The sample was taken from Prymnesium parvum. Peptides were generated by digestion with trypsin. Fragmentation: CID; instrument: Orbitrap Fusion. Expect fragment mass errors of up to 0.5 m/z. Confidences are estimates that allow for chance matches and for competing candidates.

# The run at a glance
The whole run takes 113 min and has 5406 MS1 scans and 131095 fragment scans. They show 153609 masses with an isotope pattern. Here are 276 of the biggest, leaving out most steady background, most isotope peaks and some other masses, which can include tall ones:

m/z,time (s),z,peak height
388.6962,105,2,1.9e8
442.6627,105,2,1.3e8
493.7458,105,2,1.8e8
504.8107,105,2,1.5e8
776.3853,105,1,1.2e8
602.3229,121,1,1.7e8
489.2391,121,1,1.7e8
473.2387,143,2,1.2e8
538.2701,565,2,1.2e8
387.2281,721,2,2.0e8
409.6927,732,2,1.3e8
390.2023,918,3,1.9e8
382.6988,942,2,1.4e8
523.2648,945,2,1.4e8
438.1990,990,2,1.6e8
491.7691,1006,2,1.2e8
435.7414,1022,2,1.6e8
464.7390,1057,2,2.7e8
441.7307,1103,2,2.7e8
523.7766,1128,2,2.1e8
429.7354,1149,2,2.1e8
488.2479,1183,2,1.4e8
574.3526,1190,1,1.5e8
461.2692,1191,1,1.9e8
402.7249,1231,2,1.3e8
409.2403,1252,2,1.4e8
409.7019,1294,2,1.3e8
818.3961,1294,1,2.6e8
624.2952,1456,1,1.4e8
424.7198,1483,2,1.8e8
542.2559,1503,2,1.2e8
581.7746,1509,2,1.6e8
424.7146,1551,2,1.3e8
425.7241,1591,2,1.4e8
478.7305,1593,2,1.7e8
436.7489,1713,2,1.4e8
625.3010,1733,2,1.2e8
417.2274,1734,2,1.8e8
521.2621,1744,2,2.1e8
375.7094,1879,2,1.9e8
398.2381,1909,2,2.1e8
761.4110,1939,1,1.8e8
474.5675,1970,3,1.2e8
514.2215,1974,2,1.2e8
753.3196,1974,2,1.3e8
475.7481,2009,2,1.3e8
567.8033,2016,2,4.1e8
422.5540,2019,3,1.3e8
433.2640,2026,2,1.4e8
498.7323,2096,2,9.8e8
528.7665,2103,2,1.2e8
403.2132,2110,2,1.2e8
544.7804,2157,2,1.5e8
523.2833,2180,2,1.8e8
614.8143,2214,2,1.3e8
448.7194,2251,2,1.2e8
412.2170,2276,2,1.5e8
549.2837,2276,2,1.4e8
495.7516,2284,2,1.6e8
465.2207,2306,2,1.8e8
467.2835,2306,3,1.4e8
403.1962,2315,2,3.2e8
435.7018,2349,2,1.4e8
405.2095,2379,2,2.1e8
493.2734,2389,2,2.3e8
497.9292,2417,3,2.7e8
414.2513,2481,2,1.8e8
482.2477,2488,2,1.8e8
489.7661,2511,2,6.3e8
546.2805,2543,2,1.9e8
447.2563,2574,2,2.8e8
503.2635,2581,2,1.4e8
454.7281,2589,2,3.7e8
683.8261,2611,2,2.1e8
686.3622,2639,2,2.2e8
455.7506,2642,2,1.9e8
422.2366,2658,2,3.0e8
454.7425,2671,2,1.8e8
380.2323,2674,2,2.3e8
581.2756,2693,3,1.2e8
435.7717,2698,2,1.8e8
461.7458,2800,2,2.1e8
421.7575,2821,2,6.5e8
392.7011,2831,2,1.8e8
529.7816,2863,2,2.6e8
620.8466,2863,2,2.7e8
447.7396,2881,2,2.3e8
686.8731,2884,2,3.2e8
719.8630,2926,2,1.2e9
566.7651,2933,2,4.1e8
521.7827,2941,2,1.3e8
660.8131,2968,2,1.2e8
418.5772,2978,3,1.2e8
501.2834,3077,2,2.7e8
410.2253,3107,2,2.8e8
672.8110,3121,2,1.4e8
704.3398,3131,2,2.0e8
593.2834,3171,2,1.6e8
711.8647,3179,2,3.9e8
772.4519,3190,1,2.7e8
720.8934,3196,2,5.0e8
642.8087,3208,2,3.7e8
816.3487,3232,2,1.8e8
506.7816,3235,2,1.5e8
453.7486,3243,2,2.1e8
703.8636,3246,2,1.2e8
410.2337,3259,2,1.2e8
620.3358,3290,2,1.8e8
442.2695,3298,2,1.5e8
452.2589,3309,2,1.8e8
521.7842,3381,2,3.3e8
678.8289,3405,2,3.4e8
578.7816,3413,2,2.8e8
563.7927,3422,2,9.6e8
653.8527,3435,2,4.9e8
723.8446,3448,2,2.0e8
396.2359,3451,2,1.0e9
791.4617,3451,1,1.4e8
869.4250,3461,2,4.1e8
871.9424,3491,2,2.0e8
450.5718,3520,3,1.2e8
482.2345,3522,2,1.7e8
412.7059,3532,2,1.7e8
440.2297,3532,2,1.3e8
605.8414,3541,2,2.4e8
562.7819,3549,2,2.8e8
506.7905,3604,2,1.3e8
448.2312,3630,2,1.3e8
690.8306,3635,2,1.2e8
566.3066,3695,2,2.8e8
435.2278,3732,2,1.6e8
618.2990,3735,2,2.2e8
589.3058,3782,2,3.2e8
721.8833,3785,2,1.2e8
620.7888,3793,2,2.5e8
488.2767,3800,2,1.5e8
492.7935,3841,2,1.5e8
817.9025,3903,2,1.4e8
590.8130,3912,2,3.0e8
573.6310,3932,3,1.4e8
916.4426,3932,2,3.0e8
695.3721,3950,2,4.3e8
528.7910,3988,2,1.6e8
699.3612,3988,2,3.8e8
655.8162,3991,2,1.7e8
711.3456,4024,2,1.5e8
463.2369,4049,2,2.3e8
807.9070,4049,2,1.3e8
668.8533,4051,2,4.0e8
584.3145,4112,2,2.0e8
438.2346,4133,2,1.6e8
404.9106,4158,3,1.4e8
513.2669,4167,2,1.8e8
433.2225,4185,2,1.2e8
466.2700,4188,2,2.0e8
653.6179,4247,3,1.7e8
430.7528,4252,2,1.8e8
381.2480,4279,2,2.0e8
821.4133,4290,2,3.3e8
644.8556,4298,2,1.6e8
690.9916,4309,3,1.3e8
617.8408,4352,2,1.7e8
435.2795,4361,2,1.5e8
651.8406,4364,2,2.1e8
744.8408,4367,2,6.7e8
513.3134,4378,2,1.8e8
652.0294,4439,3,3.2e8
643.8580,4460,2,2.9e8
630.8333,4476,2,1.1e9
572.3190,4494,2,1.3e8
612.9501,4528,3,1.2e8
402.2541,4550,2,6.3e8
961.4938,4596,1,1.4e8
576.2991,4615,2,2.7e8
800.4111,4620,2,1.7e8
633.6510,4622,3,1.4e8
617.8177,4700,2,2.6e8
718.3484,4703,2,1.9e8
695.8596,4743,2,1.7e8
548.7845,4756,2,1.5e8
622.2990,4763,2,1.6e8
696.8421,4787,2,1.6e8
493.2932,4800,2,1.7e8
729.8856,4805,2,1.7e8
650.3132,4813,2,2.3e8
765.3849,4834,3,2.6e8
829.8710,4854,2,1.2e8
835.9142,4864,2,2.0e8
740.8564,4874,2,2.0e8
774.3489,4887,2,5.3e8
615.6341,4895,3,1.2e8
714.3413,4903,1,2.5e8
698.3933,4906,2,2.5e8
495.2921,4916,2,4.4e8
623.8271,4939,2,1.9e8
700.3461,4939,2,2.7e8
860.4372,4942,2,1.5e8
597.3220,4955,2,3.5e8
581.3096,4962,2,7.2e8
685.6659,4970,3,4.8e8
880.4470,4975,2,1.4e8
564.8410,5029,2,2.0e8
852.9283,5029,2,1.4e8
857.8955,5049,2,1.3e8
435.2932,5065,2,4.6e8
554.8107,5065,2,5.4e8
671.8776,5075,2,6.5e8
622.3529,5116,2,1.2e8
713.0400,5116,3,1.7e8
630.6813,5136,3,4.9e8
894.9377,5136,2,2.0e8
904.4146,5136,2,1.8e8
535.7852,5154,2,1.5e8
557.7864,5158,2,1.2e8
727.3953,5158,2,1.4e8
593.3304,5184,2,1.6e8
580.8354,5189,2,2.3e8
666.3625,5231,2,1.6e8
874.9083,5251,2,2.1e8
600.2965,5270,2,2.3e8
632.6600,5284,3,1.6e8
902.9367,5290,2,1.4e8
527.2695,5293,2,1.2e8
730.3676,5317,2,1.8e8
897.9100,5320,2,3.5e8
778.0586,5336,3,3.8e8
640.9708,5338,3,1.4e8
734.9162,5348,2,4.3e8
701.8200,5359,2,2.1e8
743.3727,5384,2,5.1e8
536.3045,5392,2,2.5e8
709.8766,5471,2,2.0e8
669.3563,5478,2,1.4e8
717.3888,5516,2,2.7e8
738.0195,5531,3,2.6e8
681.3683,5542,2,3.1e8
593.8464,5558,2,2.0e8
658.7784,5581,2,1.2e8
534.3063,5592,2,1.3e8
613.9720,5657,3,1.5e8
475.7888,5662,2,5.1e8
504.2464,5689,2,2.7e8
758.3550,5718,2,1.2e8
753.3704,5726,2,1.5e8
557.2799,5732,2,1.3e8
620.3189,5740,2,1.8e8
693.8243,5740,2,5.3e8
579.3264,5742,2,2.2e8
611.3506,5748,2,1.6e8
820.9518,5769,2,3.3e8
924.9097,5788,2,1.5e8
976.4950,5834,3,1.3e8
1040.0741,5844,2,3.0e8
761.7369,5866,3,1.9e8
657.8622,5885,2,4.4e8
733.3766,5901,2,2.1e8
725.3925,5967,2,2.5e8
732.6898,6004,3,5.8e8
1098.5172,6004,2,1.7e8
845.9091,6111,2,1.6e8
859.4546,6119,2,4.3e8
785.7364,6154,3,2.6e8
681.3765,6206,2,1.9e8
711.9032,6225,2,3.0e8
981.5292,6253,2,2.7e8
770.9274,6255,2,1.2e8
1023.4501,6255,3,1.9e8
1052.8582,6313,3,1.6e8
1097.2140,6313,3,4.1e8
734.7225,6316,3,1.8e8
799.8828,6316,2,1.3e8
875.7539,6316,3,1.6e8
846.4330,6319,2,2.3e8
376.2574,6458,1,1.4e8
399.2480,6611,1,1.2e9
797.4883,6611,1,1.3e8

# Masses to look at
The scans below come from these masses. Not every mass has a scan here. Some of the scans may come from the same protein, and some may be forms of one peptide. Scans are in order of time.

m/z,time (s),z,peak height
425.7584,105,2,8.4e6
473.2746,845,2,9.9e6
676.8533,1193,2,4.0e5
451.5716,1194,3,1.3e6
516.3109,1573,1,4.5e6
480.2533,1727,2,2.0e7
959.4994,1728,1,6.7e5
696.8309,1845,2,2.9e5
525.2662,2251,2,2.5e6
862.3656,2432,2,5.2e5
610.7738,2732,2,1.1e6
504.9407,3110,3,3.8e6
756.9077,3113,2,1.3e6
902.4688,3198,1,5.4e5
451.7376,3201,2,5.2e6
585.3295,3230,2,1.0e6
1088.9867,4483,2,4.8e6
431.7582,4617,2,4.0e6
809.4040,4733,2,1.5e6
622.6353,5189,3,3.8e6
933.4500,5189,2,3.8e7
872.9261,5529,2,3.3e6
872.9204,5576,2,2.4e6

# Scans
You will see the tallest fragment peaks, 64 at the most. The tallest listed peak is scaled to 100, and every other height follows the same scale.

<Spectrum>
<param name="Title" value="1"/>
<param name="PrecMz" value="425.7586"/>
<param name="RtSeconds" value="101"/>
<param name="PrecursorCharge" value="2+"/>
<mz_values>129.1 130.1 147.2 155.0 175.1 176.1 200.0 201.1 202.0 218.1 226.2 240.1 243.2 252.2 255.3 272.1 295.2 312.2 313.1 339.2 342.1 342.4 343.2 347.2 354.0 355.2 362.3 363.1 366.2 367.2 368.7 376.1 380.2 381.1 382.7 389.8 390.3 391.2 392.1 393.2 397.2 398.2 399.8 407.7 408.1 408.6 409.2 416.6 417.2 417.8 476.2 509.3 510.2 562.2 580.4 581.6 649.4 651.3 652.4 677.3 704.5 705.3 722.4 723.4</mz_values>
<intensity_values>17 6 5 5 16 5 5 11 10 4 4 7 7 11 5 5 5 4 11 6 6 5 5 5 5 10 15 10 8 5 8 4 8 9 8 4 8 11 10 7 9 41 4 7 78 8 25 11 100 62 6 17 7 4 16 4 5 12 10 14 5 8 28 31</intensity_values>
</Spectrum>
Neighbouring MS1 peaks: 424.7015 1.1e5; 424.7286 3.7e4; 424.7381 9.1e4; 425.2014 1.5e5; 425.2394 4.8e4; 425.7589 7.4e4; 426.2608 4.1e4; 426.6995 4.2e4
Plausible peptides: {"KAAAPPPAK": "99%"}
Ions assigned:
147.2 y1
218.1 y2
509.3 y5
580.4 y6
651.3 y7
722.4 y8
342.1 b4
129.1 y1-H2O
201.1 y2-NH3
705.3 y8-NH3
243.2 a3
416.6 p-H2O++
510.2 y5 isotope

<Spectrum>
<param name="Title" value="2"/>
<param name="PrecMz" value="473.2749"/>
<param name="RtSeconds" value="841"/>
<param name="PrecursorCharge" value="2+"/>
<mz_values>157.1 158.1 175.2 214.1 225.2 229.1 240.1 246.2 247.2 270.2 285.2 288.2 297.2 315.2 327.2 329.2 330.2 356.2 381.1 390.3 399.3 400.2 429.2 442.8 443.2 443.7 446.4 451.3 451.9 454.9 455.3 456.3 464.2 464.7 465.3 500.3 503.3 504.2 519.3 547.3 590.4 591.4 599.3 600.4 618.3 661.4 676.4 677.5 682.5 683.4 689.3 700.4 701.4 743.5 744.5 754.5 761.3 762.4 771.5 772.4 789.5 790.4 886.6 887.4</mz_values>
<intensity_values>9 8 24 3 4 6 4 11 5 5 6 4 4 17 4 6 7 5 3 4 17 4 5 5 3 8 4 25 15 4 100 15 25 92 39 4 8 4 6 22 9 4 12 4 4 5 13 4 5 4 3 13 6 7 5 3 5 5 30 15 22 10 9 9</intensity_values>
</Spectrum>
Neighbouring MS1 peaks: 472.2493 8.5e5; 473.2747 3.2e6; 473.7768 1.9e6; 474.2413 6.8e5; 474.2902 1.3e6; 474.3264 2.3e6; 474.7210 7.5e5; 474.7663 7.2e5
Plausible peptides: {"RLETVTAR": "99%"}
Ions assigned:
175.2 y1
246.2 y2
446.4 y4
547.3 y5
676.4 y6
789.5 y7
270.2 b2
399.3 b3
500.3 b4
599.3 b5
700.4 b6
771.5 b7
157.1 y1-H2O
229.1 y2-NH3
329.2 y3-H2O
682.5 b6-H2O
754.5 b7-NH3
743.5 a7
464.7 p-H2O++
400.2 b3 isotope
600.4 b5 isotope
677.5 y6 isotope
701.4 b6 isotope
772.4 b7 isotope
790.4 y7 isotope

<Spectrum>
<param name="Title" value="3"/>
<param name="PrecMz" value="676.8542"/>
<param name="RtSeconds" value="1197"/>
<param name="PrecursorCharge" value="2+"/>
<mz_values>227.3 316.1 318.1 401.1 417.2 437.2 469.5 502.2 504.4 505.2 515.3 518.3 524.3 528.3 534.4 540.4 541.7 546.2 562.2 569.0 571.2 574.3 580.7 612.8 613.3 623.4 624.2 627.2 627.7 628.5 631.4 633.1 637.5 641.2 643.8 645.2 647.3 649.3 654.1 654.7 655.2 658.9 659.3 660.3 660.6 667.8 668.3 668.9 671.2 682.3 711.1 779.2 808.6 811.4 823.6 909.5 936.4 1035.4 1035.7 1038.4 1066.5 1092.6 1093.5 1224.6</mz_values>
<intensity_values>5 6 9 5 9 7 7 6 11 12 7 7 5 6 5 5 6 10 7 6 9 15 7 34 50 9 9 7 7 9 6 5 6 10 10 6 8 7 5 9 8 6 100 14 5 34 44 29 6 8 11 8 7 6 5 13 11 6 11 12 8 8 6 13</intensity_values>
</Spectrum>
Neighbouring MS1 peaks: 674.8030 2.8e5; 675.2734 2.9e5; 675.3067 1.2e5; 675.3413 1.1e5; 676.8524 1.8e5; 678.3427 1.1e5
Plausible peptides: {"KWEVQHQVGNK": "99%"}
Ions assigned:
318.1 y3
417.2 y4
682.3 y6
909.5 y8
1038.4 y9
1224.6 y10
612.8 y10++
671.2 b5
936.4 b7
1035.4 b8
1092.6 b9
528.3 y5-NH3
515.3 a4
668.3 p-H2O++
1093.5 b9 isotope

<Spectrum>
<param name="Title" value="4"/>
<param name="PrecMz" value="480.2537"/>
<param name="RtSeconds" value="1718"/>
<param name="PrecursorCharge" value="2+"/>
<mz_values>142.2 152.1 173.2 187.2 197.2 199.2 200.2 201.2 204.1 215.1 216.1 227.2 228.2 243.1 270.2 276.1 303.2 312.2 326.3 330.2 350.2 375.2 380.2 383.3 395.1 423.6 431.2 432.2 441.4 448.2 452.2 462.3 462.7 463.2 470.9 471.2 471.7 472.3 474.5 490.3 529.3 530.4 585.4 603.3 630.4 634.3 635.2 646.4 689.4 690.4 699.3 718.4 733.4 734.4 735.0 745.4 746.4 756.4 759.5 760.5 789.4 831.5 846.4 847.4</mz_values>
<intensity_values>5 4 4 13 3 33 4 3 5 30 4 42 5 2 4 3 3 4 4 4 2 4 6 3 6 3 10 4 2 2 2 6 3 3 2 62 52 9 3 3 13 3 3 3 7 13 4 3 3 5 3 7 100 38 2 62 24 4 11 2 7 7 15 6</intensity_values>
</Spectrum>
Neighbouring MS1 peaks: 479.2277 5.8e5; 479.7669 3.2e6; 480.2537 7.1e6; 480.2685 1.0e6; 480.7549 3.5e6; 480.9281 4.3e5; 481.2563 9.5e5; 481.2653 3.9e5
Plausible peptides: {"LTDTPEVGK": "99%"}
Ions assigned:
204.1 y2
303.2 y3
529.3 y5
630.4 y6
745.4 y7
846.4 y8
215.1 b2
330.2 b3
431.2 b4
756.4 b7
197.2 b2-H2O
312.2 b3-H2O
187.2 a2
471.2 p-H2O++
432.2 b4 isotope
530.4 y5 isotope
746.4 y7 isotope
847.4 y8 isotope

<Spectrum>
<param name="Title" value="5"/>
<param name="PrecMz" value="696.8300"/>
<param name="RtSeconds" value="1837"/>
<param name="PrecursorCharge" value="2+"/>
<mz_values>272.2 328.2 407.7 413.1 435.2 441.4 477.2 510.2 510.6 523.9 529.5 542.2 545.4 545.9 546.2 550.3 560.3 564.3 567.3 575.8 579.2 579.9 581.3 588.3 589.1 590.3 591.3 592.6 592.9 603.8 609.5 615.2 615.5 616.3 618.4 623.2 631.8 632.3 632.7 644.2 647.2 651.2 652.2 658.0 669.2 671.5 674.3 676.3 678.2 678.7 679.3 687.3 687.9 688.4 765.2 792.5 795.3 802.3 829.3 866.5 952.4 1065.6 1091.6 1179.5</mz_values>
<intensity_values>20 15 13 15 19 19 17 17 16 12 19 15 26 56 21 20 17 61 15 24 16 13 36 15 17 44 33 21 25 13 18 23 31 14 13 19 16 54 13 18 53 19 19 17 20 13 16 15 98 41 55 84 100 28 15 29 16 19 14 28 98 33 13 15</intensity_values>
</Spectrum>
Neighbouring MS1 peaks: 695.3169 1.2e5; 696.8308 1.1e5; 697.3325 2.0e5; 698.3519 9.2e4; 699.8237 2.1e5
Plausible peptides: {"VNNIC(+57.02)LDEC(+57.02)KK": "99%"}
Ions assigned:
435.2 y3
564.3 y4
792.5 y6
952.4 y7
1065.6 y8
1179.5 y9
590.3 y9++
647.2 y10++
328.2 b3
441.4 b4
829.3 b7
687.9 p-H2O++

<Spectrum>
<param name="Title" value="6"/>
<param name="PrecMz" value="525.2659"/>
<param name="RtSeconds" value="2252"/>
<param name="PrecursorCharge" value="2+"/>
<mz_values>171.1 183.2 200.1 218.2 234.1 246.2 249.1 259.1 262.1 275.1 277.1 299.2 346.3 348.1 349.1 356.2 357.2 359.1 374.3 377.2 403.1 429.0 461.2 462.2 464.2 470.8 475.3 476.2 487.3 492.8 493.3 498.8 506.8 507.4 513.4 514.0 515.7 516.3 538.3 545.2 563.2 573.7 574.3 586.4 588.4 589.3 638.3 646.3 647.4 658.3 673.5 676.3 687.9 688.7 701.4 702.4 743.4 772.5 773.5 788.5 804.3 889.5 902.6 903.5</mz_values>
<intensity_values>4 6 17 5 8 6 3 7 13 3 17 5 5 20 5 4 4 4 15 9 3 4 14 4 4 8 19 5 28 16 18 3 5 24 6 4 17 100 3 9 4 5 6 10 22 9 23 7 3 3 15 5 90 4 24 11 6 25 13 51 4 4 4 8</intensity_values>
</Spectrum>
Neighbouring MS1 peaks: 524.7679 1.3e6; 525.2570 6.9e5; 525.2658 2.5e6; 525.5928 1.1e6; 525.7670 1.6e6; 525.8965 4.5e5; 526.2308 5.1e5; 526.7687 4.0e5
Plausible peptides: {"C(+57.02)TDSVIQVK": "99%"}
Ions assigned:
246.2 y2
374.3 y3
487.3 y4
586.4 y5
673.5 y6
788.5 y7
889.5 y8
262.1 b2
377.2 b3
464.2 b4
563.2 b5
676.3 b6
804.3 b7
903.5 b8
356.2 y3-H2O
357.2 y3-NH3
359.1 b3-H2O
545.2 b5-H2O
658.3 b6-H2O
234.1 a2
516.3 p-H2O++

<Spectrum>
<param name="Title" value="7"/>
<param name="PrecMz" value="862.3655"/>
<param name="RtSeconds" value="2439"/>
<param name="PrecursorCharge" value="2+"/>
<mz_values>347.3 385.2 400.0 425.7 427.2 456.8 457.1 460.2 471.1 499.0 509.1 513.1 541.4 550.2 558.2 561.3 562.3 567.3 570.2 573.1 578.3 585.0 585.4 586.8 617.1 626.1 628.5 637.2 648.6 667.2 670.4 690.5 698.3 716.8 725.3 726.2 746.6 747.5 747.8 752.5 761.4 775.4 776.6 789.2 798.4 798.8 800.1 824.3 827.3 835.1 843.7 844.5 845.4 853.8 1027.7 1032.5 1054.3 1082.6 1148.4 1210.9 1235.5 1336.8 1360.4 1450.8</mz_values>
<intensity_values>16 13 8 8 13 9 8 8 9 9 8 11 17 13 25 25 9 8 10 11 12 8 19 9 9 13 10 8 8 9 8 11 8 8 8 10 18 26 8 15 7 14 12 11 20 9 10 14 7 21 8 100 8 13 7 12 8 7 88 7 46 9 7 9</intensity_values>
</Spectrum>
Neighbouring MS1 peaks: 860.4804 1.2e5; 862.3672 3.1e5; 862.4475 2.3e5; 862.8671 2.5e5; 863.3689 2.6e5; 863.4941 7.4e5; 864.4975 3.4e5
Plausible peptides: {"TTANTSPEGEDMDVEK": "90%"}
Ions assigned:
1148.4 y10
1235.5 y11
1450.8 y13
761.4 y14++
716.8 y13-H2O++
471.1 b5-H2O
558.2 b6-H2O

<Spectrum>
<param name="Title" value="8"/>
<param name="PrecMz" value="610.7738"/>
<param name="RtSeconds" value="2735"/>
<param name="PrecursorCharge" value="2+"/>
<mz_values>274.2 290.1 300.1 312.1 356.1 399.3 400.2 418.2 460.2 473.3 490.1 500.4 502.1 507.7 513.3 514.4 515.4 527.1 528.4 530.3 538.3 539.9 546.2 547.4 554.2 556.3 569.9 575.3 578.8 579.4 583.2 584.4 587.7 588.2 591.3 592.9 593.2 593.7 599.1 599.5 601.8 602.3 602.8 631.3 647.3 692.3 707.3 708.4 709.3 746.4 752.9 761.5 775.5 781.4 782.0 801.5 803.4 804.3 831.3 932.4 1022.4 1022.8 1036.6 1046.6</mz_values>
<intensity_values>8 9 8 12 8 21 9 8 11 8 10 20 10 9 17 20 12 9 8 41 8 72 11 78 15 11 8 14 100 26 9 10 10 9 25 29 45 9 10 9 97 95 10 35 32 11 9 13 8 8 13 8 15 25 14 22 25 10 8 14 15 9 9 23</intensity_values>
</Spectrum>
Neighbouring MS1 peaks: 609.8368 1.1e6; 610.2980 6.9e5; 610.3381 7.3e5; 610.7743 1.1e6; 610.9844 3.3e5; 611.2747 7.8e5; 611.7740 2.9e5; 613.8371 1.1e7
Plausible peptides: unidentified

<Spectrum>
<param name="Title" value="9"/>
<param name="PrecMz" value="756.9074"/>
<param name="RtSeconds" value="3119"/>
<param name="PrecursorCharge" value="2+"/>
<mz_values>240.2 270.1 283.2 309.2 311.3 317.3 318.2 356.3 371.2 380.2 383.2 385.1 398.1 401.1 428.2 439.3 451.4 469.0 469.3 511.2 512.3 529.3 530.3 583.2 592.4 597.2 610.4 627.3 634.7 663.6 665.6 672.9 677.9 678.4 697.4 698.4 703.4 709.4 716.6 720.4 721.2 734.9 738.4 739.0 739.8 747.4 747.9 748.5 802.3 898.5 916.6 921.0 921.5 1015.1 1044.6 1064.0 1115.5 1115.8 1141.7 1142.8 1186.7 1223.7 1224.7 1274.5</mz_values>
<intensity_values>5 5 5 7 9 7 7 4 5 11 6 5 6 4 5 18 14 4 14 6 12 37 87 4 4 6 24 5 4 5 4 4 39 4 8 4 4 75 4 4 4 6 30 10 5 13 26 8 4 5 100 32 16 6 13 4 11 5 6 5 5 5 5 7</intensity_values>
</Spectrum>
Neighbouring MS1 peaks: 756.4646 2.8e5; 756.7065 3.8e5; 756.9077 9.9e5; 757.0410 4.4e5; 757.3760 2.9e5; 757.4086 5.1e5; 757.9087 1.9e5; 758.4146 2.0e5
Plausible peptides: {"SAPAAAKPPSFGLNGK": "90%"}
Ions assigned:
318.2 y3
916.6 y9
1044.6 y10
1115.8 y11
1186.7 y12
677.9 y14++
398.1 b5
469.3 b6
898.5 y9-H2O
309.2 b4-H2O
380.2 b5-H2O
451.4 b6-H2O
747.9 p-H2O++

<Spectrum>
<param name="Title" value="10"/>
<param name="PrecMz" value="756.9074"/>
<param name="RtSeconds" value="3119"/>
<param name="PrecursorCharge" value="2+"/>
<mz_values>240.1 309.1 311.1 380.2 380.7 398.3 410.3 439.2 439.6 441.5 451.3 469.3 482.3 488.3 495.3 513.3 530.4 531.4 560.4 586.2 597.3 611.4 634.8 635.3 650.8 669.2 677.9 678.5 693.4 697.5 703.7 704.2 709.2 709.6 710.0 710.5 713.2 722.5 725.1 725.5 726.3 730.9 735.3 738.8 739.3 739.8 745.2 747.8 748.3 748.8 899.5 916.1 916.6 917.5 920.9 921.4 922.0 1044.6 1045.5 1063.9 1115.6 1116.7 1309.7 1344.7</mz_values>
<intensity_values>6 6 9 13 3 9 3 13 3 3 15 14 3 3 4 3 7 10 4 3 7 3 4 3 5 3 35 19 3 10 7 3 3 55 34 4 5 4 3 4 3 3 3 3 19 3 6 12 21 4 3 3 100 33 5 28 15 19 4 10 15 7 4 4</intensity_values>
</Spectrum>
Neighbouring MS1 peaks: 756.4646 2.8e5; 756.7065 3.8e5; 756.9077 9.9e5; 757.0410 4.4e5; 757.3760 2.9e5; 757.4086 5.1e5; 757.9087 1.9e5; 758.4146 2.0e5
The same precursor as scan 9 and at about the same time. Shared peaks include scan 9's b5, b6, y9, y10, y11 and y14++.
Plausible peptides: {"SAPAAAKPPSFGLNGK": "99%"}
Ions assigned:
488.3 y5
635.3 y6
722.5 y7
410.3 y8++
916.6 y9
1044.6 y10
1115.6 y11
677.9 y14++
398.3 b5
469.3 b6
597.3 b7
1309.7 b14
899.5 y9-NH3
309.1 b4-H2O
380.2 b5-H2O
451.3 b6-H2O
747.8 p-H2O++
917.5 y9 isotope
1045.5 y10 isotope
1116.7 y11 isotope

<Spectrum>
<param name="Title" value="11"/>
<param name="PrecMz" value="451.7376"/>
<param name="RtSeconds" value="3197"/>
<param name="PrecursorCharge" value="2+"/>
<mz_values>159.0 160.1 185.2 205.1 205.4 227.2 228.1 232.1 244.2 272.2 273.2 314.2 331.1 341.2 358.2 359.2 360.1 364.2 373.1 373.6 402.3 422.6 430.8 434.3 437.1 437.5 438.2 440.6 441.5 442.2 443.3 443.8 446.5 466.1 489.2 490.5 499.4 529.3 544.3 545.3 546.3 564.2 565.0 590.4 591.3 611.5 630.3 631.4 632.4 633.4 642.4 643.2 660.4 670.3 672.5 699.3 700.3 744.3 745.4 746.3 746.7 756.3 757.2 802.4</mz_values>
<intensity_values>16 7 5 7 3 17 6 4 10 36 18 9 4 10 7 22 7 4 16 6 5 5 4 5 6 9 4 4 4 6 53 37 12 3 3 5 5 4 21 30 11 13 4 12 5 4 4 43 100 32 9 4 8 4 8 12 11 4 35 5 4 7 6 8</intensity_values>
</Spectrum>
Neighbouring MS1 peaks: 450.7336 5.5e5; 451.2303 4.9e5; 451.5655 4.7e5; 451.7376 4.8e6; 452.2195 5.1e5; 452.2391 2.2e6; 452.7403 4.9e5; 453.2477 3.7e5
Plausible peptides: {"TGLSWNPK": "99%"}
Ions assigned:
358.2 y3
544.3 y4
631.4 y5
272.2 b3
359.2 b4
545.3 b5
756.3 b7
227.2 y2-NH3
642.4 b6-NH3
244.2 y2 or a3
341.2 b4-H2O or y3-NH3
360.1 b4 isotope
546.3 b5 isotope
643.2 b6-NH3 isotope

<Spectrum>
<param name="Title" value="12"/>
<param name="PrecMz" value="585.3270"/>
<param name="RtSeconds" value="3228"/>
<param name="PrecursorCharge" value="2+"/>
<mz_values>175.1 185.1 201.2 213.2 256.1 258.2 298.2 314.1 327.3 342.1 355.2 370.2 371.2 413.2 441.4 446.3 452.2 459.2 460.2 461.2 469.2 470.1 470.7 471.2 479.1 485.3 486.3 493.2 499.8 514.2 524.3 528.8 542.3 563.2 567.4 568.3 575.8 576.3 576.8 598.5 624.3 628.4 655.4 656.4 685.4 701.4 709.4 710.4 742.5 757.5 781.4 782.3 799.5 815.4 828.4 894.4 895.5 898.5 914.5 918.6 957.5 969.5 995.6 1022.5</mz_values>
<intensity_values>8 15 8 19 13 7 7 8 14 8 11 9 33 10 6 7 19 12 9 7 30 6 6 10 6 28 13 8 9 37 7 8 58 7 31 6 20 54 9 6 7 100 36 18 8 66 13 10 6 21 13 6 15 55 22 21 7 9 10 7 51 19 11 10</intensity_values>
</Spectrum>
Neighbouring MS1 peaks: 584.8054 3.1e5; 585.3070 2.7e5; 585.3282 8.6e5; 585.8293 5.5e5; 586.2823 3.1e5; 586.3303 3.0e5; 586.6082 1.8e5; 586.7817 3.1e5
Plausible peptides: {"VLEAEPATLAR": "99%"}
Ions assigned:
175.1 y1
628.4 y6
757.5 y7
828.4 y8
957.5 y9
213.2 b2
413.2 b4
542.3 b5
710.4 b7
995.6 b10
524.3 b5-H2O
185.1 a2
314.1 a3
576.3 p-H2O++

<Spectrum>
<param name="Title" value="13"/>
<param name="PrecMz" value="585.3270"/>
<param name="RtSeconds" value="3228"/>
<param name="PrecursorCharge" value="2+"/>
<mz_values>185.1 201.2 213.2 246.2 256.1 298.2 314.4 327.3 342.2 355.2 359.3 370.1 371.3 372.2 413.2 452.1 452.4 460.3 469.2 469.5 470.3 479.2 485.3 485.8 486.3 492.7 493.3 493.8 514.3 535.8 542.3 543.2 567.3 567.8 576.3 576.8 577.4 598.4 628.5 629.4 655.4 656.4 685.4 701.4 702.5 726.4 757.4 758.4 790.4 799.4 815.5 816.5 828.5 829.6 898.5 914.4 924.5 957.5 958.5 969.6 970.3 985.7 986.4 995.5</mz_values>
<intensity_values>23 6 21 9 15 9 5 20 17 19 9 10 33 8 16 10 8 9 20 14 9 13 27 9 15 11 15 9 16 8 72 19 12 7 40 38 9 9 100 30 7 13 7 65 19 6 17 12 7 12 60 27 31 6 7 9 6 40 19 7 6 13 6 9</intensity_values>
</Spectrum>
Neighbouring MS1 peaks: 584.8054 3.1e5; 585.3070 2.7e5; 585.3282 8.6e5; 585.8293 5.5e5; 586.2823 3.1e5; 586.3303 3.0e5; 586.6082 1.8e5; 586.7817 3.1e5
The same precursor as scan 12 and at about the same time. Recurring here: that scan's b2, b4, b5, b10, y6, y7, y8 and y9.
Plausible peptides: {"VLEAEPATLAR": "99%"}
Ions assigned:
246.2 y2
359.3 y3
460.3 y4
628.5 y6
757.4 y7
828.5 y8
957.5 y9
535.8 y10++
213.2 b2
342.2 b3
413.2 b4
542.3 b5
924.5 b9
995.5 b10
185.1 a2
514.3 y5-NH3 or a5
576.3 p-H2O++
543.2 b5 isotope
629.4 y6 isotope
829.6 y8 isotope
958.5 y9 isotope

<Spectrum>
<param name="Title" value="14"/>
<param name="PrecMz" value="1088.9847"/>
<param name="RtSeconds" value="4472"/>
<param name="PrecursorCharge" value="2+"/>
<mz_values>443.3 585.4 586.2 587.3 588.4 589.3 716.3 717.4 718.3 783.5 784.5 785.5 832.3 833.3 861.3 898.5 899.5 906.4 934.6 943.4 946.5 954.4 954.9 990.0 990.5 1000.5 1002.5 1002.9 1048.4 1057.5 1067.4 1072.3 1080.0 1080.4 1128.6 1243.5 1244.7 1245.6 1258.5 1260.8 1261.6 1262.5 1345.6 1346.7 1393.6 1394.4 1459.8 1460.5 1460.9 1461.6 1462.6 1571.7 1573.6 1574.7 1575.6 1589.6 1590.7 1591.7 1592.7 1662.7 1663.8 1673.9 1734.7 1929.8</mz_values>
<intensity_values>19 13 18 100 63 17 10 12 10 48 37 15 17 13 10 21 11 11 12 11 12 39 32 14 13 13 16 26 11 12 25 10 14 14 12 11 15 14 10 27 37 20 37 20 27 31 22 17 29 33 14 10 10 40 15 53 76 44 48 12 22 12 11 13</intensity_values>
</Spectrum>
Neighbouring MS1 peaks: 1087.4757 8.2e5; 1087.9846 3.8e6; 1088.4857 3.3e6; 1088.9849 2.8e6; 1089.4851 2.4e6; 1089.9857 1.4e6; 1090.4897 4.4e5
Plausible peptides: {"TPAPHVNDSWESGEFYANR": "90%"}
Ions assigned:
943.4 y8
1072.3 y9
1258.5 y10
1345.6 y11
1460.9 y12
1574.7 y13
1673.9 y14
954.4 y16++
990.0 y17++
717.4 b7
832.3 b8
585.4 b6-H2O
1080.0 p-H2O++
1346.7 y11 isotope
1575.6 y13 isotope

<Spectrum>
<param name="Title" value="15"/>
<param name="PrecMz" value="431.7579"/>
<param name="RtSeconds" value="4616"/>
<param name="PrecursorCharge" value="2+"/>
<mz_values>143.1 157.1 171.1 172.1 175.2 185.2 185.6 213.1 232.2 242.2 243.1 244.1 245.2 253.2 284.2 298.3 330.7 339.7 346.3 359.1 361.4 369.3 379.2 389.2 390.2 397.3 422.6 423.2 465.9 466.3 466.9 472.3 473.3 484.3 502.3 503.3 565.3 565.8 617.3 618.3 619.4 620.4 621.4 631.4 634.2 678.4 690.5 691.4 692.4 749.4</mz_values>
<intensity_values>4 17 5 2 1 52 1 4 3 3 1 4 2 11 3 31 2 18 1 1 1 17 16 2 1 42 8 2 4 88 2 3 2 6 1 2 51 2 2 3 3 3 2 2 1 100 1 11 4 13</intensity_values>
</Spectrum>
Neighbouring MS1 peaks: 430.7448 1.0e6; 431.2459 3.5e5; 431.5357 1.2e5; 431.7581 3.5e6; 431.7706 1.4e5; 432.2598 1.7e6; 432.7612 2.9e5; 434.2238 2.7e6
Plausible peptides: {"IALVSFGR": "99%"}
Ions assigned:
232.2 y2
379.2 y3
466.3 y4
565.3 y5
678.4 y6
339.7 y6++
749.4 y7
185.2 b2
298.3 b3
397.3 b4
484.3 b5
369.3 a4
157.1 a2 or y1-H2O

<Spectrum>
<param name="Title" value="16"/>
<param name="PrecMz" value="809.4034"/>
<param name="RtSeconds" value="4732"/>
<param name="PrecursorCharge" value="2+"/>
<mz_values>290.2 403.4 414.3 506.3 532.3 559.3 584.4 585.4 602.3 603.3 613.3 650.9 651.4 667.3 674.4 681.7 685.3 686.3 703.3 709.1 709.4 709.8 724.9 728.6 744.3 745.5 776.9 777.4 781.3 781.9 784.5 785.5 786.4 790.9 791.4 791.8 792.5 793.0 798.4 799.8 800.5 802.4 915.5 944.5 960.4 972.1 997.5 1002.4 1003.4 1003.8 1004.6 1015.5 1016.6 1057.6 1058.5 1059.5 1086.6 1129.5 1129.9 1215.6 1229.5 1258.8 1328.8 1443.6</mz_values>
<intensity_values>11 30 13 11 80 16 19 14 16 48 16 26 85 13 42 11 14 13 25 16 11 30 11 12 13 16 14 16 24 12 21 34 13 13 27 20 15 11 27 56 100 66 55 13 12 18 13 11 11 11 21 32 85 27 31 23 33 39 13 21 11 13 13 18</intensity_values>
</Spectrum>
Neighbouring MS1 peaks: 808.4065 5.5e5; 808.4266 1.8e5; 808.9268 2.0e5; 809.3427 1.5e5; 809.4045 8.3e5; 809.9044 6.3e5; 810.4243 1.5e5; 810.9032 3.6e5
Plausible peptides: {"SNASELTIQAAELDR": "99%"}
Ions assigned:
290.2 y2
403.4 y3
532.3 y4
603.3 y5
674.4 y6
802.4 y7
915.5 y8
1016.6 y9
1129.5 y10
1258.8 y11
709.1 y13++
602.3 b6
703.3 b7
944.5 b9
1015.5 b10
1086.6 b11
1215.6 b12
1328.8 b13
1443.6 b14
584.4 b6-H2O
685.3 b7-H2O
798.4 b8-H2O
997.5 b10-H2O
800.5 p-H2O++

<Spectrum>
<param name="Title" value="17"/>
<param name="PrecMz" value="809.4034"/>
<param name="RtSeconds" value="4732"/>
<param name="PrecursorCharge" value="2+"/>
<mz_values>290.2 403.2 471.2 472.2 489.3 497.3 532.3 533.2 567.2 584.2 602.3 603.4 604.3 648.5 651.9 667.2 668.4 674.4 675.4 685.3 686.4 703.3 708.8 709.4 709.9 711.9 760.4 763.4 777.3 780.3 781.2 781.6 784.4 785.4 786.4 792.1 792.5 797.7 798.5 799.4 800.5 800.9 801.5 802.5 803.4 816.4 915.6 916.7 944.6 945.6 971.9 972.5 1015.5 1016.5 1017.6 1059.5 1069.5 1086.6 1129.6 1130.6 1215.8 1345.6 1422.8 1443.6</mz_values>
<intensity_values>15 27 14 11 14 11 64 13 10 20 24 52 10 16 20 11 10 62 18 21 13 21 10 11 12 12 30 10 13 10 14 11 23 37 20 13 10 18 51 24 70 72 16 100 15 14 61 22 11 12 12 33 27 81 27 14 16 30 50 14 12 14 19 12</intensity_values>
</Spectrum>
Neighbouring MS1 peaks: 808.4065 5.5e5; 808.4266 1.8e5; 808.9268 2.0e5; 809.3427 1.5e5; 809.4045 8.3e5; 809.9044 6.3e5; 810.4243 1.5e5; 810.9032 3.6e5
Same precursor as scan 16 and at about the same time. Recurring here: scan 16's y3, y4, y5, y6, y7, y8, y9 and y10.
Plausible peptides: {"SNASELTIQAAELDR": "99%"}
Ions assigned:
290.2 y2
403.2 y3
532.3 y4
603.4 y5
674.4 y6
802.5 y7
915.6 y8
1016.5 y9
1129.6 y10
1345.6 y12
489.3 b5
602.3 b6
703.3 b7
816.4 b8
944.6 b9
1015.5 b10
1086.6 b11
1215.8 b12
1443.6 b14
784.4 y7-H2O
785.4 y7-NH3
471.2 b5-H2O
584.2 b6-H2O
685.3 b7-H2O
798.5 b8-H2O
1069.5 b11-NH3
800.5 p-H2O++
533.2 y4 isotope
604.3 y5 isotope
675.4 y6 isotope
786.4 y7-NH3 isotope
803.4 y7 isotope
916.7 y8 isotope
1017.6 y9 isotope
1130.6 y10 isotope

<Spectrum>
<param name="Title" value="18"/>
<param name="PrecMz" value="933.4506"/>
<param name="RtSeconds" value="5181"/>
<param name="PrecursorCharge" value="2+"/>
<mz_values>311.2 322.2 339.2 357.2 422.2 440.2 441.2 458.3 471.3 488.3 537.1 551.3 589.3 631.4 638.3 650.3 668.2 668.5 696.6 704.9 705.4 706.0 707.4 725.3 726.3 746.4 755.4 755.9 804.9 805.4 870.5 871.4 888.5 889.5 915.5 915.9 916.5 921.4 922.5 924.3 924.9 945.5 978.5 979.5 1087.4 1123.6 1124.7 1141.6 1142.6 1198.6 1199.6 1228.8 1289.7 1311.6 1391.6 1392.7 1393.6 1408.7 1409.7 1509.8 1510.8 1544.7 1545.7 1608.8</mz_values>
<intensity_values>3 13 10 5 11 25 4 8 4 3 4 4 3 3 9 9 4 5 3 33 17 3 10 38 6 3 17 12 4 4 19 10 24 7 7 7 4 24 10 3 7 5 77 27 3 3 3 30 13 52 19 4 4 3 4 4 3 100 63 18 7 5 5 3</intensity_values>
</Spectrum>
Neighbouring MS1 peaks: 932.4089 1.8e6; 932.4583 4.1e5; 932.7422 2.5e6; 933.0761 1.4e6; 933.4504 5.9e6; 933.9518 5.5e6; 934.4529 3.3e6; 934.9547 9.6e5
Plausible peptides: {"EQVTPLGYGPVSSNDFR": "99%"}
Ions assigned:
322.2 y2
551.3 y4
638.3 y5
725.3 y6
921.4 y8
978.5 y9
1141.6 y10
1198.6 y11
1311.6 y12
1408.7 y13
704.9 y13++
1509.8 y14
755.4 y14++
1608.8 y15
804.9 y15++
357.2 b3
458.3 b4
668.5 b6
888.5 b8
945.5 b9
1228.8 b12
1544.7 b15
1391.6 y13-NH3
746.4 y14-H2O++
339.2 b3-H2O
440.2 b4-H2O
537.1 b5-H2O
650.3 b6-H2O
707.4 b7-H2O
870.5 b8-H2O
726.3 y6 isotope
889.5 b8 isotope
922.5 y8 isotope
979.5 y9 isotope
1142.6 y10 isotope
1199.6 y11 isotope
1392.7 y13-NH3 isotope
1409.7 y13 isotope
1510.8 y14 isotope
1545.7 b15 isotope

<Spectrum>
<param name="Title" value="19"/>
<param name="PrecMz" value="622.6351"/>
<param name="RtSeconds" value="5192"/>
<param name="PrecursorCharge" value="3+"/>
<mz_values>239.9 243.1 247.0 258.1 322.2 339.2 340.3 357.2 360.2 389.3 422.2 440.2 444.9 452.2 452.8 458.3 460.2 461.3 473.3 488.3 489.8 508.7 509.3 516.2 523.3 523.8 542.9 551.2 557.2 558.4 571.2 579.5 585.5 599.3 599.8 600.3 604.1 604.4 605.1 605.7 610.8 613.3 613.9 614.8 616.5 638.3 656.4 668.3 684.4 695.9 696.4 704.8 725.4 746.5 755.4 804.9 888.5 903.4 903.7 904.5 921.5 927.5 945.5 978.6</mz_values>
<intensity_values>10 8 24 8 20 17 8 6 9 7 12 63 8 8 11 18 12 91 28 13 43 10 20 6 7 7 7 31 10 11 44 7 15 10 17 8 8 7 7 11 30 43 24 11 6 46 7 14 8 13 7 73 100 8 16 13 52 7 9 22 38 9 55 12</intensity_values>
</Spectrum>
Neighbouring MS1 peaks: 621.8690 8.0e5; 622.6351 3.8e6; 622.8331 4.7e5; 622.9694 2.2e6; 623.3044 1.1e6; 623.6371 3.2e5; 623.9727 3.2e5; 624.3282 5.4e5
Same neutral mass as scan 18, in a different charge state and at about the same time. Recurring here: scan 18's y2, y4, y5, y8, y9, y13++, y14++ and y15++.
Plausible peptides: {"EQVTPLGYGPVSSNDFR": "99%"}
Ions assigned:
322.2 y2
551.2 y4
638.3 y5
921.5 y8
461.3 y8++
978.6 y9
489.8 y9++
599.8 y11++
656.4 y12++
704.8 y13++
755.4 y14++
804.9 y15++
258.1 b2
357.2 b3
458.3 b4
668.3 b6
888.5 b8
444.9 b8++
945.5 b9
473.3 b9++
903.4 y8-H2O
904.5 y8-NH3
746.5 y14-H2O++
339.2 b3-H2O
440.2 b4-H2O
927.5 b9-H2O
571.2 y10++ or b11++
725.4 b7 or y6

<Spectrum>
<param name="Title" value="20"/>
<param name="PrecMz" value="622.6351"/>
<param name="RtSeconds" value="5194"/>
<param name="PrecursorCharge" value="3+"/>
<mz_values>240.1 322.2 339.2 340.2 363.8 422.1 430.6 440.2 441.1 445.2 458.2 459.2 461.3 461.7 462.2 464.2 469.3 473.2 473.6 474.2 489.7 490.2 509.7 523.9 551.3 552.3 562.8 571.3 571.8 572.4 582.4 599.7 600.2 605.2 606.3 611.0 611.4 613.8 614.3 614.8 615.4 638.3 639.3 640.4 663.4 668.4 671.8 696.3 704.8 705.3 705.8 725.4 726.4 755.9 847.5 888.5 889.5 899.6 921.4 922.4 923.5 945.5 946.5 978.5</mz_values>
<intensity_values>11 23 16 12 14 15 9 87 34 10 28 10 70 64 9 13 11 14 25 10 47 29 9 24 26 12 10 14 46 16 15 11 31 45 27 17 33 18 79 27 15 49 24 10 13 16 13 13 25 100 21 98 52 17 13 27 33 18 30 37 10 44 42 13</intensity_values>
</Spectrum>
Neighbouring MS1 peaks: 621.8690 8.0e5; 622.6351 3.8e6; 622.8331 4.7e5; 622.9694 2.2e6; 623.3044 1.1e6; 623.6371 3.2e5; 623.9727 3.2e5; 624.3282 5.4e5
Same precursor as scan 19 and at about the same time. Recurring here: that scan's y2, y4, y5, y8, y8++, y9, y9++ and y11++.
Plausible peptides: {"EQVTPLGYGPVSSNDFR": "99%"}
Ions assigned:
322.2 y2
551.3 y4
638.3 y5
921.4 y8
461.3 y8++
978.5 y9
489.7 y9++
600.2 y11++
705.3 y13++
458.2 b4
668.4 b6
888.5 b8
945.5 b9
473.2 b9++
614.8 b12++
339.2 b3-H2O
440.2 b4-H2O
571.3 y10++ or b11++
725.4 y6 or b7
441.1 b4-H2O isotope
459.2 b4 isotope
552.3 y4 isotope
639.3 y5 isotope

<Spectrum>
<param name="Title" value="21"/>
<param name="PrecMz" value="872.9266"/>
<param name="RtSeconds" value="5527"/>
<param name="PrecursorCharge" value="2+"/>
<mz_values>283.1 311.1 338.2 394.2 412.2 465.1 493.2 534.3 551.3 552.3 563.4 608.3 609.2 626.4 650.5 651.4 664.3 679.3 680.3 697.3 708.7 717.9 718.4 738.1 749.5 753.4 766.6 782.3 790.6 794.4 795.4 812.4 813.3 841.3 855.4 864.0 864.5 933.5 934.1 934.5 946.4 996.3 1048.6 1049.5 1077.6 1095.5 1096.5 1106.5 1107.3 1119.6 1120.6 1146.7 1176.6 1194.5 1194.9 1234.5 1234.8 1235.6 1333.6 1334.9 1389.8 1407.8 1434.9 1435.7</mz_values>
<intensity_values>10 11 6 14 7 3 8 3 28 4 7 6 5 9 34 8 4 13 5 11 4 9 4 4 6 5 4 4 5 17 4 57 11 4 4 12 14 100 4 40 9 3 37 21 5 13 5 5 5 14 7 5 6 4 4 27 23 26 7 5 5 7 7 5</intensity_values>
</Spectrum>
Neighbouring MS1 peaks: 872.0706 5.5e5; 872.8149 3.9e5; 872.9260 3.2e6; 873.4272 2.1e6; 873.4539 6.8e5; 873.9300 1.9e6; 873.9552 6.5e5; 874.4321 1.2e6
Plausible peptides: {"YFTVDADPSVVNVYR": "99%"}
Ions assigned:
338.2 y2
551.3 y4
650.5 y5
749.5 y6
933.5 y8
1048.6 y9
1119.6 y10
1234.5 y11
1333.6 y12
1434.9 y13
717.9 y13++
311.1 b2
412.2 b3
626.4 b5
697.3 b6
812.4 b7
996.3 b9
1095.5 b10
1194.5 b11
1407.8 b13
534.3 y4-NH3
394.2 b3-H2O
493.2 b4-H2O
608.3 b5-H2O
679.3 b6-H2O
794.4 b7-H2O
1077.6 b10-H2O
1176.6 b11-H2O
1389.8 b13-H2O
283.1 a2
864.0 p-H2O++
552.3 y4 isotope
651.4 y5 isotope
795.4 b7-H2O isotope
813.3 b7 isotope
1049.5 y9 isotope
1096.5 b10 isotope
1120.6 y10 isotope
1435.7 y13 isotope

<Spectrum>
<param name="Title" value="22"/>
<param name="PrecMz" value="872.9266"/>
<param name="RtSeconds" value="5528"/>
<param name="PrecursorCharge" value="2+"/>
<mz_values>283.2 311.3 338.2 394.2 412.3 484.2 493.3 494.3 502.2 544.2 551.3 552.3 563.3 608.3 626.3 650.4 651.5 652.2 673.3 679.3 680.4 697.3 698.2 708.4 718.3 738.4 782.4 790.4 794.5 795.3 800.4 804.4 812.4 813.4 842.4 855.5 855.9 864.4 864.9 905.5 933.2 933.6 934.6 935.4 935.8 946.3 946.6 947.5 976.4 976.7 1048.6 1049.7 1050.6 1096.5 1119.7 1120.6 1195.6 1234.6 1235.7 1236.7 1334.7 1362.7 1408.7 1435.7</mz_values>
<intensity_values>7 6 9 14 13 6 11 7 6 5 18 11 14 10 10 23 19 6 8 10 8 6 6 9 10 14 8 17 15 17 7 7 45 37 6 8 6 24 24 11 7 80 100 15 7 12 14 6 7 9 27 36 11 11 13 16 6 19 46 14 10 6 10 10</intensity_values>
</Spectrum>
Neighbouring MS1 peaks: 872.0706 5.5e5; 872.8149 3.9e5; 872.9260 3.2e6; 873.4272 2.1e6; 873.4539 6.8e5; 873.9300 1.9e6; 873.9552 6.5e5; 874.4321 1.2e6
Same precursor as scan 21 and at about the same time. Shared peaks include that scan's b7, y2, y4, y5, y8, y9, y10 and y11.
Plausible peptides: {"YFTVDADPSVVNVYR": "99%"}
Ions assigned:
338.2 y2
551.3 y4
650.4 y5
933.6 y8
1048.6 y9
1119.7 y10
1234.6 y11
311.3 b2
412.3 b3
626.3 b5
697.3 b6
812.4 b7
782.4 y14-H2O++
394.2 b3-H2O
493.3 b4-H2O
608.3 b5-H2O
679.3 b6-H2O
794.5 b7-H2O
283.2 a2

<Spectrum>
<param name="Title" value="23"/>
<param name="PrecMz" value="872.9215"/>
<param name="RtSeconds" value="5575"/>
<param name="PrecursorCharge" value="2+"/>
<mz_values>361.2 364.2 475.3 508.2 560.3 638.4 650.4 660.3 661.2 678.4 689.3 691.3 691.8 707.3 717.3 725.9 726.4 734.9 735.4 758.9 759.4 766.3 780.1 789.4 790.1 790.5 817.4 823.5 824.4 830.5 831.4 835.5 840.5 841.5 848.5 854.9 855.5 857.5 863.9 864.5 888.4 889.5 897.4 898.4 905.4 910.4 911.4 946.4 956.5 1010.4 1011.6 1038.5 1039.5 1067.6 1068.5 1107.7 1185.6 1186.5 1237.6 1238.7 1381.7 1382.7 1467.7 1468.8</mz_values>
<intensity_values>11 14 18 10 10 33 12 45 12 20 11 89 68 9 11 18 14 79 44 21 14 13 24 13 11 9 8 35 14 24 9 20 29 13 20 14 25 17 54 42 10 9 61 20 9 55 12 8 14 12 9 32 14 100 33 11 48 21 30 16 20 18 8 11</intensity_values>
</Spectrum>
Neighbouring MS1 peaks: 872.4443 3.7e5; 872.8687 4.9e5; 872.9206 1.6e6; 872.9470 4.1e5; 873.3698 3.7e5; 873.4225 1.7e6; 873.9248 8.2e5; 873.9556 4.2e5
Plausible peptides: {"LYSPVFQSGQYNWR": "99%"}
Ions assigned:
361.2 y2
475.3 y3
638.4 y4
766.3 y5
823.5 y6
910.4 y7
1038.5 y8
1185.6 y9
1381.7 y11
691.3 y11++
1468.8 y12
734.9 y12++
364.2 b3
560.3 b5
707.3 b6
835.5 b7
1107.7 b10
817.4 b7-H2O
905.4 b8-NH3
863.9 p-H2O++
824.4 y6 isotope
911.4 y7 isotope
1039.5 y8 isotope
1186.5 y9 isotope
1382.7 y11 isotope

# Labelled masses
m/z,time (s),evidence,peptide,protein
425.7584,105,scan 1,KAAAPPPAK,Adenylyl cyclase-associated protein (A0AB34ICX8)
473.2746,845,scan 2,RLETVTAR,Adenylyl cyclase-associated protein (A0AB34ICX8)
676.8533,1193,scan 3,KWEVQHQVGNK,Adenylyl cyclase-associated protein (A0AB34ICX8)
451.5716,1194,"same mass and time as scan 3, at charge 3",KWEVQHQVGNK,Adenylyl cyclase-associated protein (A0AB34ICX8)
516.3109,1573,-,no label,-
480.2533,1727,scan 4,LTDTPEVGK,Adenylyl cyclase-associated protein (A0AB34ICX8)
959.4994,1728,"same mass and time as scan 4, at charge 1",LTDTPEVGK,Adenylyl cyclase-associated protein (A0AB34ICX8)
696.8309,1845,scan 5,VNNIC(+57.02)LDEC(+57.02)KK,Adenylyl cyclase-associated protein (A0AB34ICX8)
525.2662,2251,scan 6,C(+57.02)TDSVIQVK,Adenylyl cyclase-associated protein (A0AB34ICX8)
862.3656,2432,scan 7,TTANTSPEGEDMDVEK,ubiquitinyl hydrolase 1 (A0AB34J5M5)
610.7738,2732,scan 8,no label,-
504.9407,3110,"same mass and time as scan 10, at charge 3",SAPAAAKPPSFGLNGK,Adenylyl cyclase-associated protein (A0AB34ICX8)
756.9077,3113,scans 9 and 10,SAPAAAKPPSFGLNGK,Adenylyl cyclase-associated protein (A0AB34ICX8)
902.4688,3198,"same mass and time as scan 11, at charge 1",TGLSWNPK,Adenylyl cyclase-associated protein (A0AB34ICX8)
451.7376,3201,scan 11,TGLSWNPK,Adenylyl cyclase-associated protein (A0AB34ICX8)
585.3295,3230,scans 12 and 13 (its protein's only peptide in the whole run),VLEAEPATLAR,Uncharacterized protein (A0AB34JK23) (rests on one peptide)
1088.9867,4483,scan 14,TPAPHVNDSWESGEFYANR,Adenylyl cyclase-associated protein (A0AB34ICX8)
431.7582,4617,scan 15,IALVSFGR,ubiquitinyl hydrolase 1 (A0AB34J5M5)
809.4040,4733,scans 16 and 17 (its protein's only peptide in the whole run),SNASELTIQAAELDR,ATP-dependent Clp protease proteolytic subunit (A0AB34IJG3) (rests on one peptide)
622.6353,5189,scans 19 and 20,EQVTPLGYGPVSSNDFR,Uncharacterized protein (A0AB34JMS8)
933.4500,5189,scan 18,EQVTPLGYGPVSSNDFR,Uncharacterized protein (A0AB34JMS8)
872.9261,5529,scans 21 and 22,YFTVDADPSVVNVYR,ubiquitinyl hydrolase 1 (A0AB34J5M5)
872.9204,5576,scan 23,LYSPVFQSGQYNWR,ubiquitinyl hydrolase 1 (A0AB34J5M5)

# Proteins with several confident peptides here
- Scans 1, 2, 3, 4, 5, 6, 9, 10, 11 and 14: 9 peptides of Adenylyl cyclase-associated protein (AB1Y20_016972, A0AB34ICX8). These scans cover residues 11-18, 66-74, 150-168, 204-211, 299-334, 352-360 and 363-373 of its 475 residues.
- Scans 7, 15, 21, 22 and 23: 4 peptides of ubiquitinyl hydrolase 1 (AB1Y20_003766, A0AB34J5M5). These scans cover residues 23-38, 67-80, 421-435 and 1119-1126 of its 1182 residues.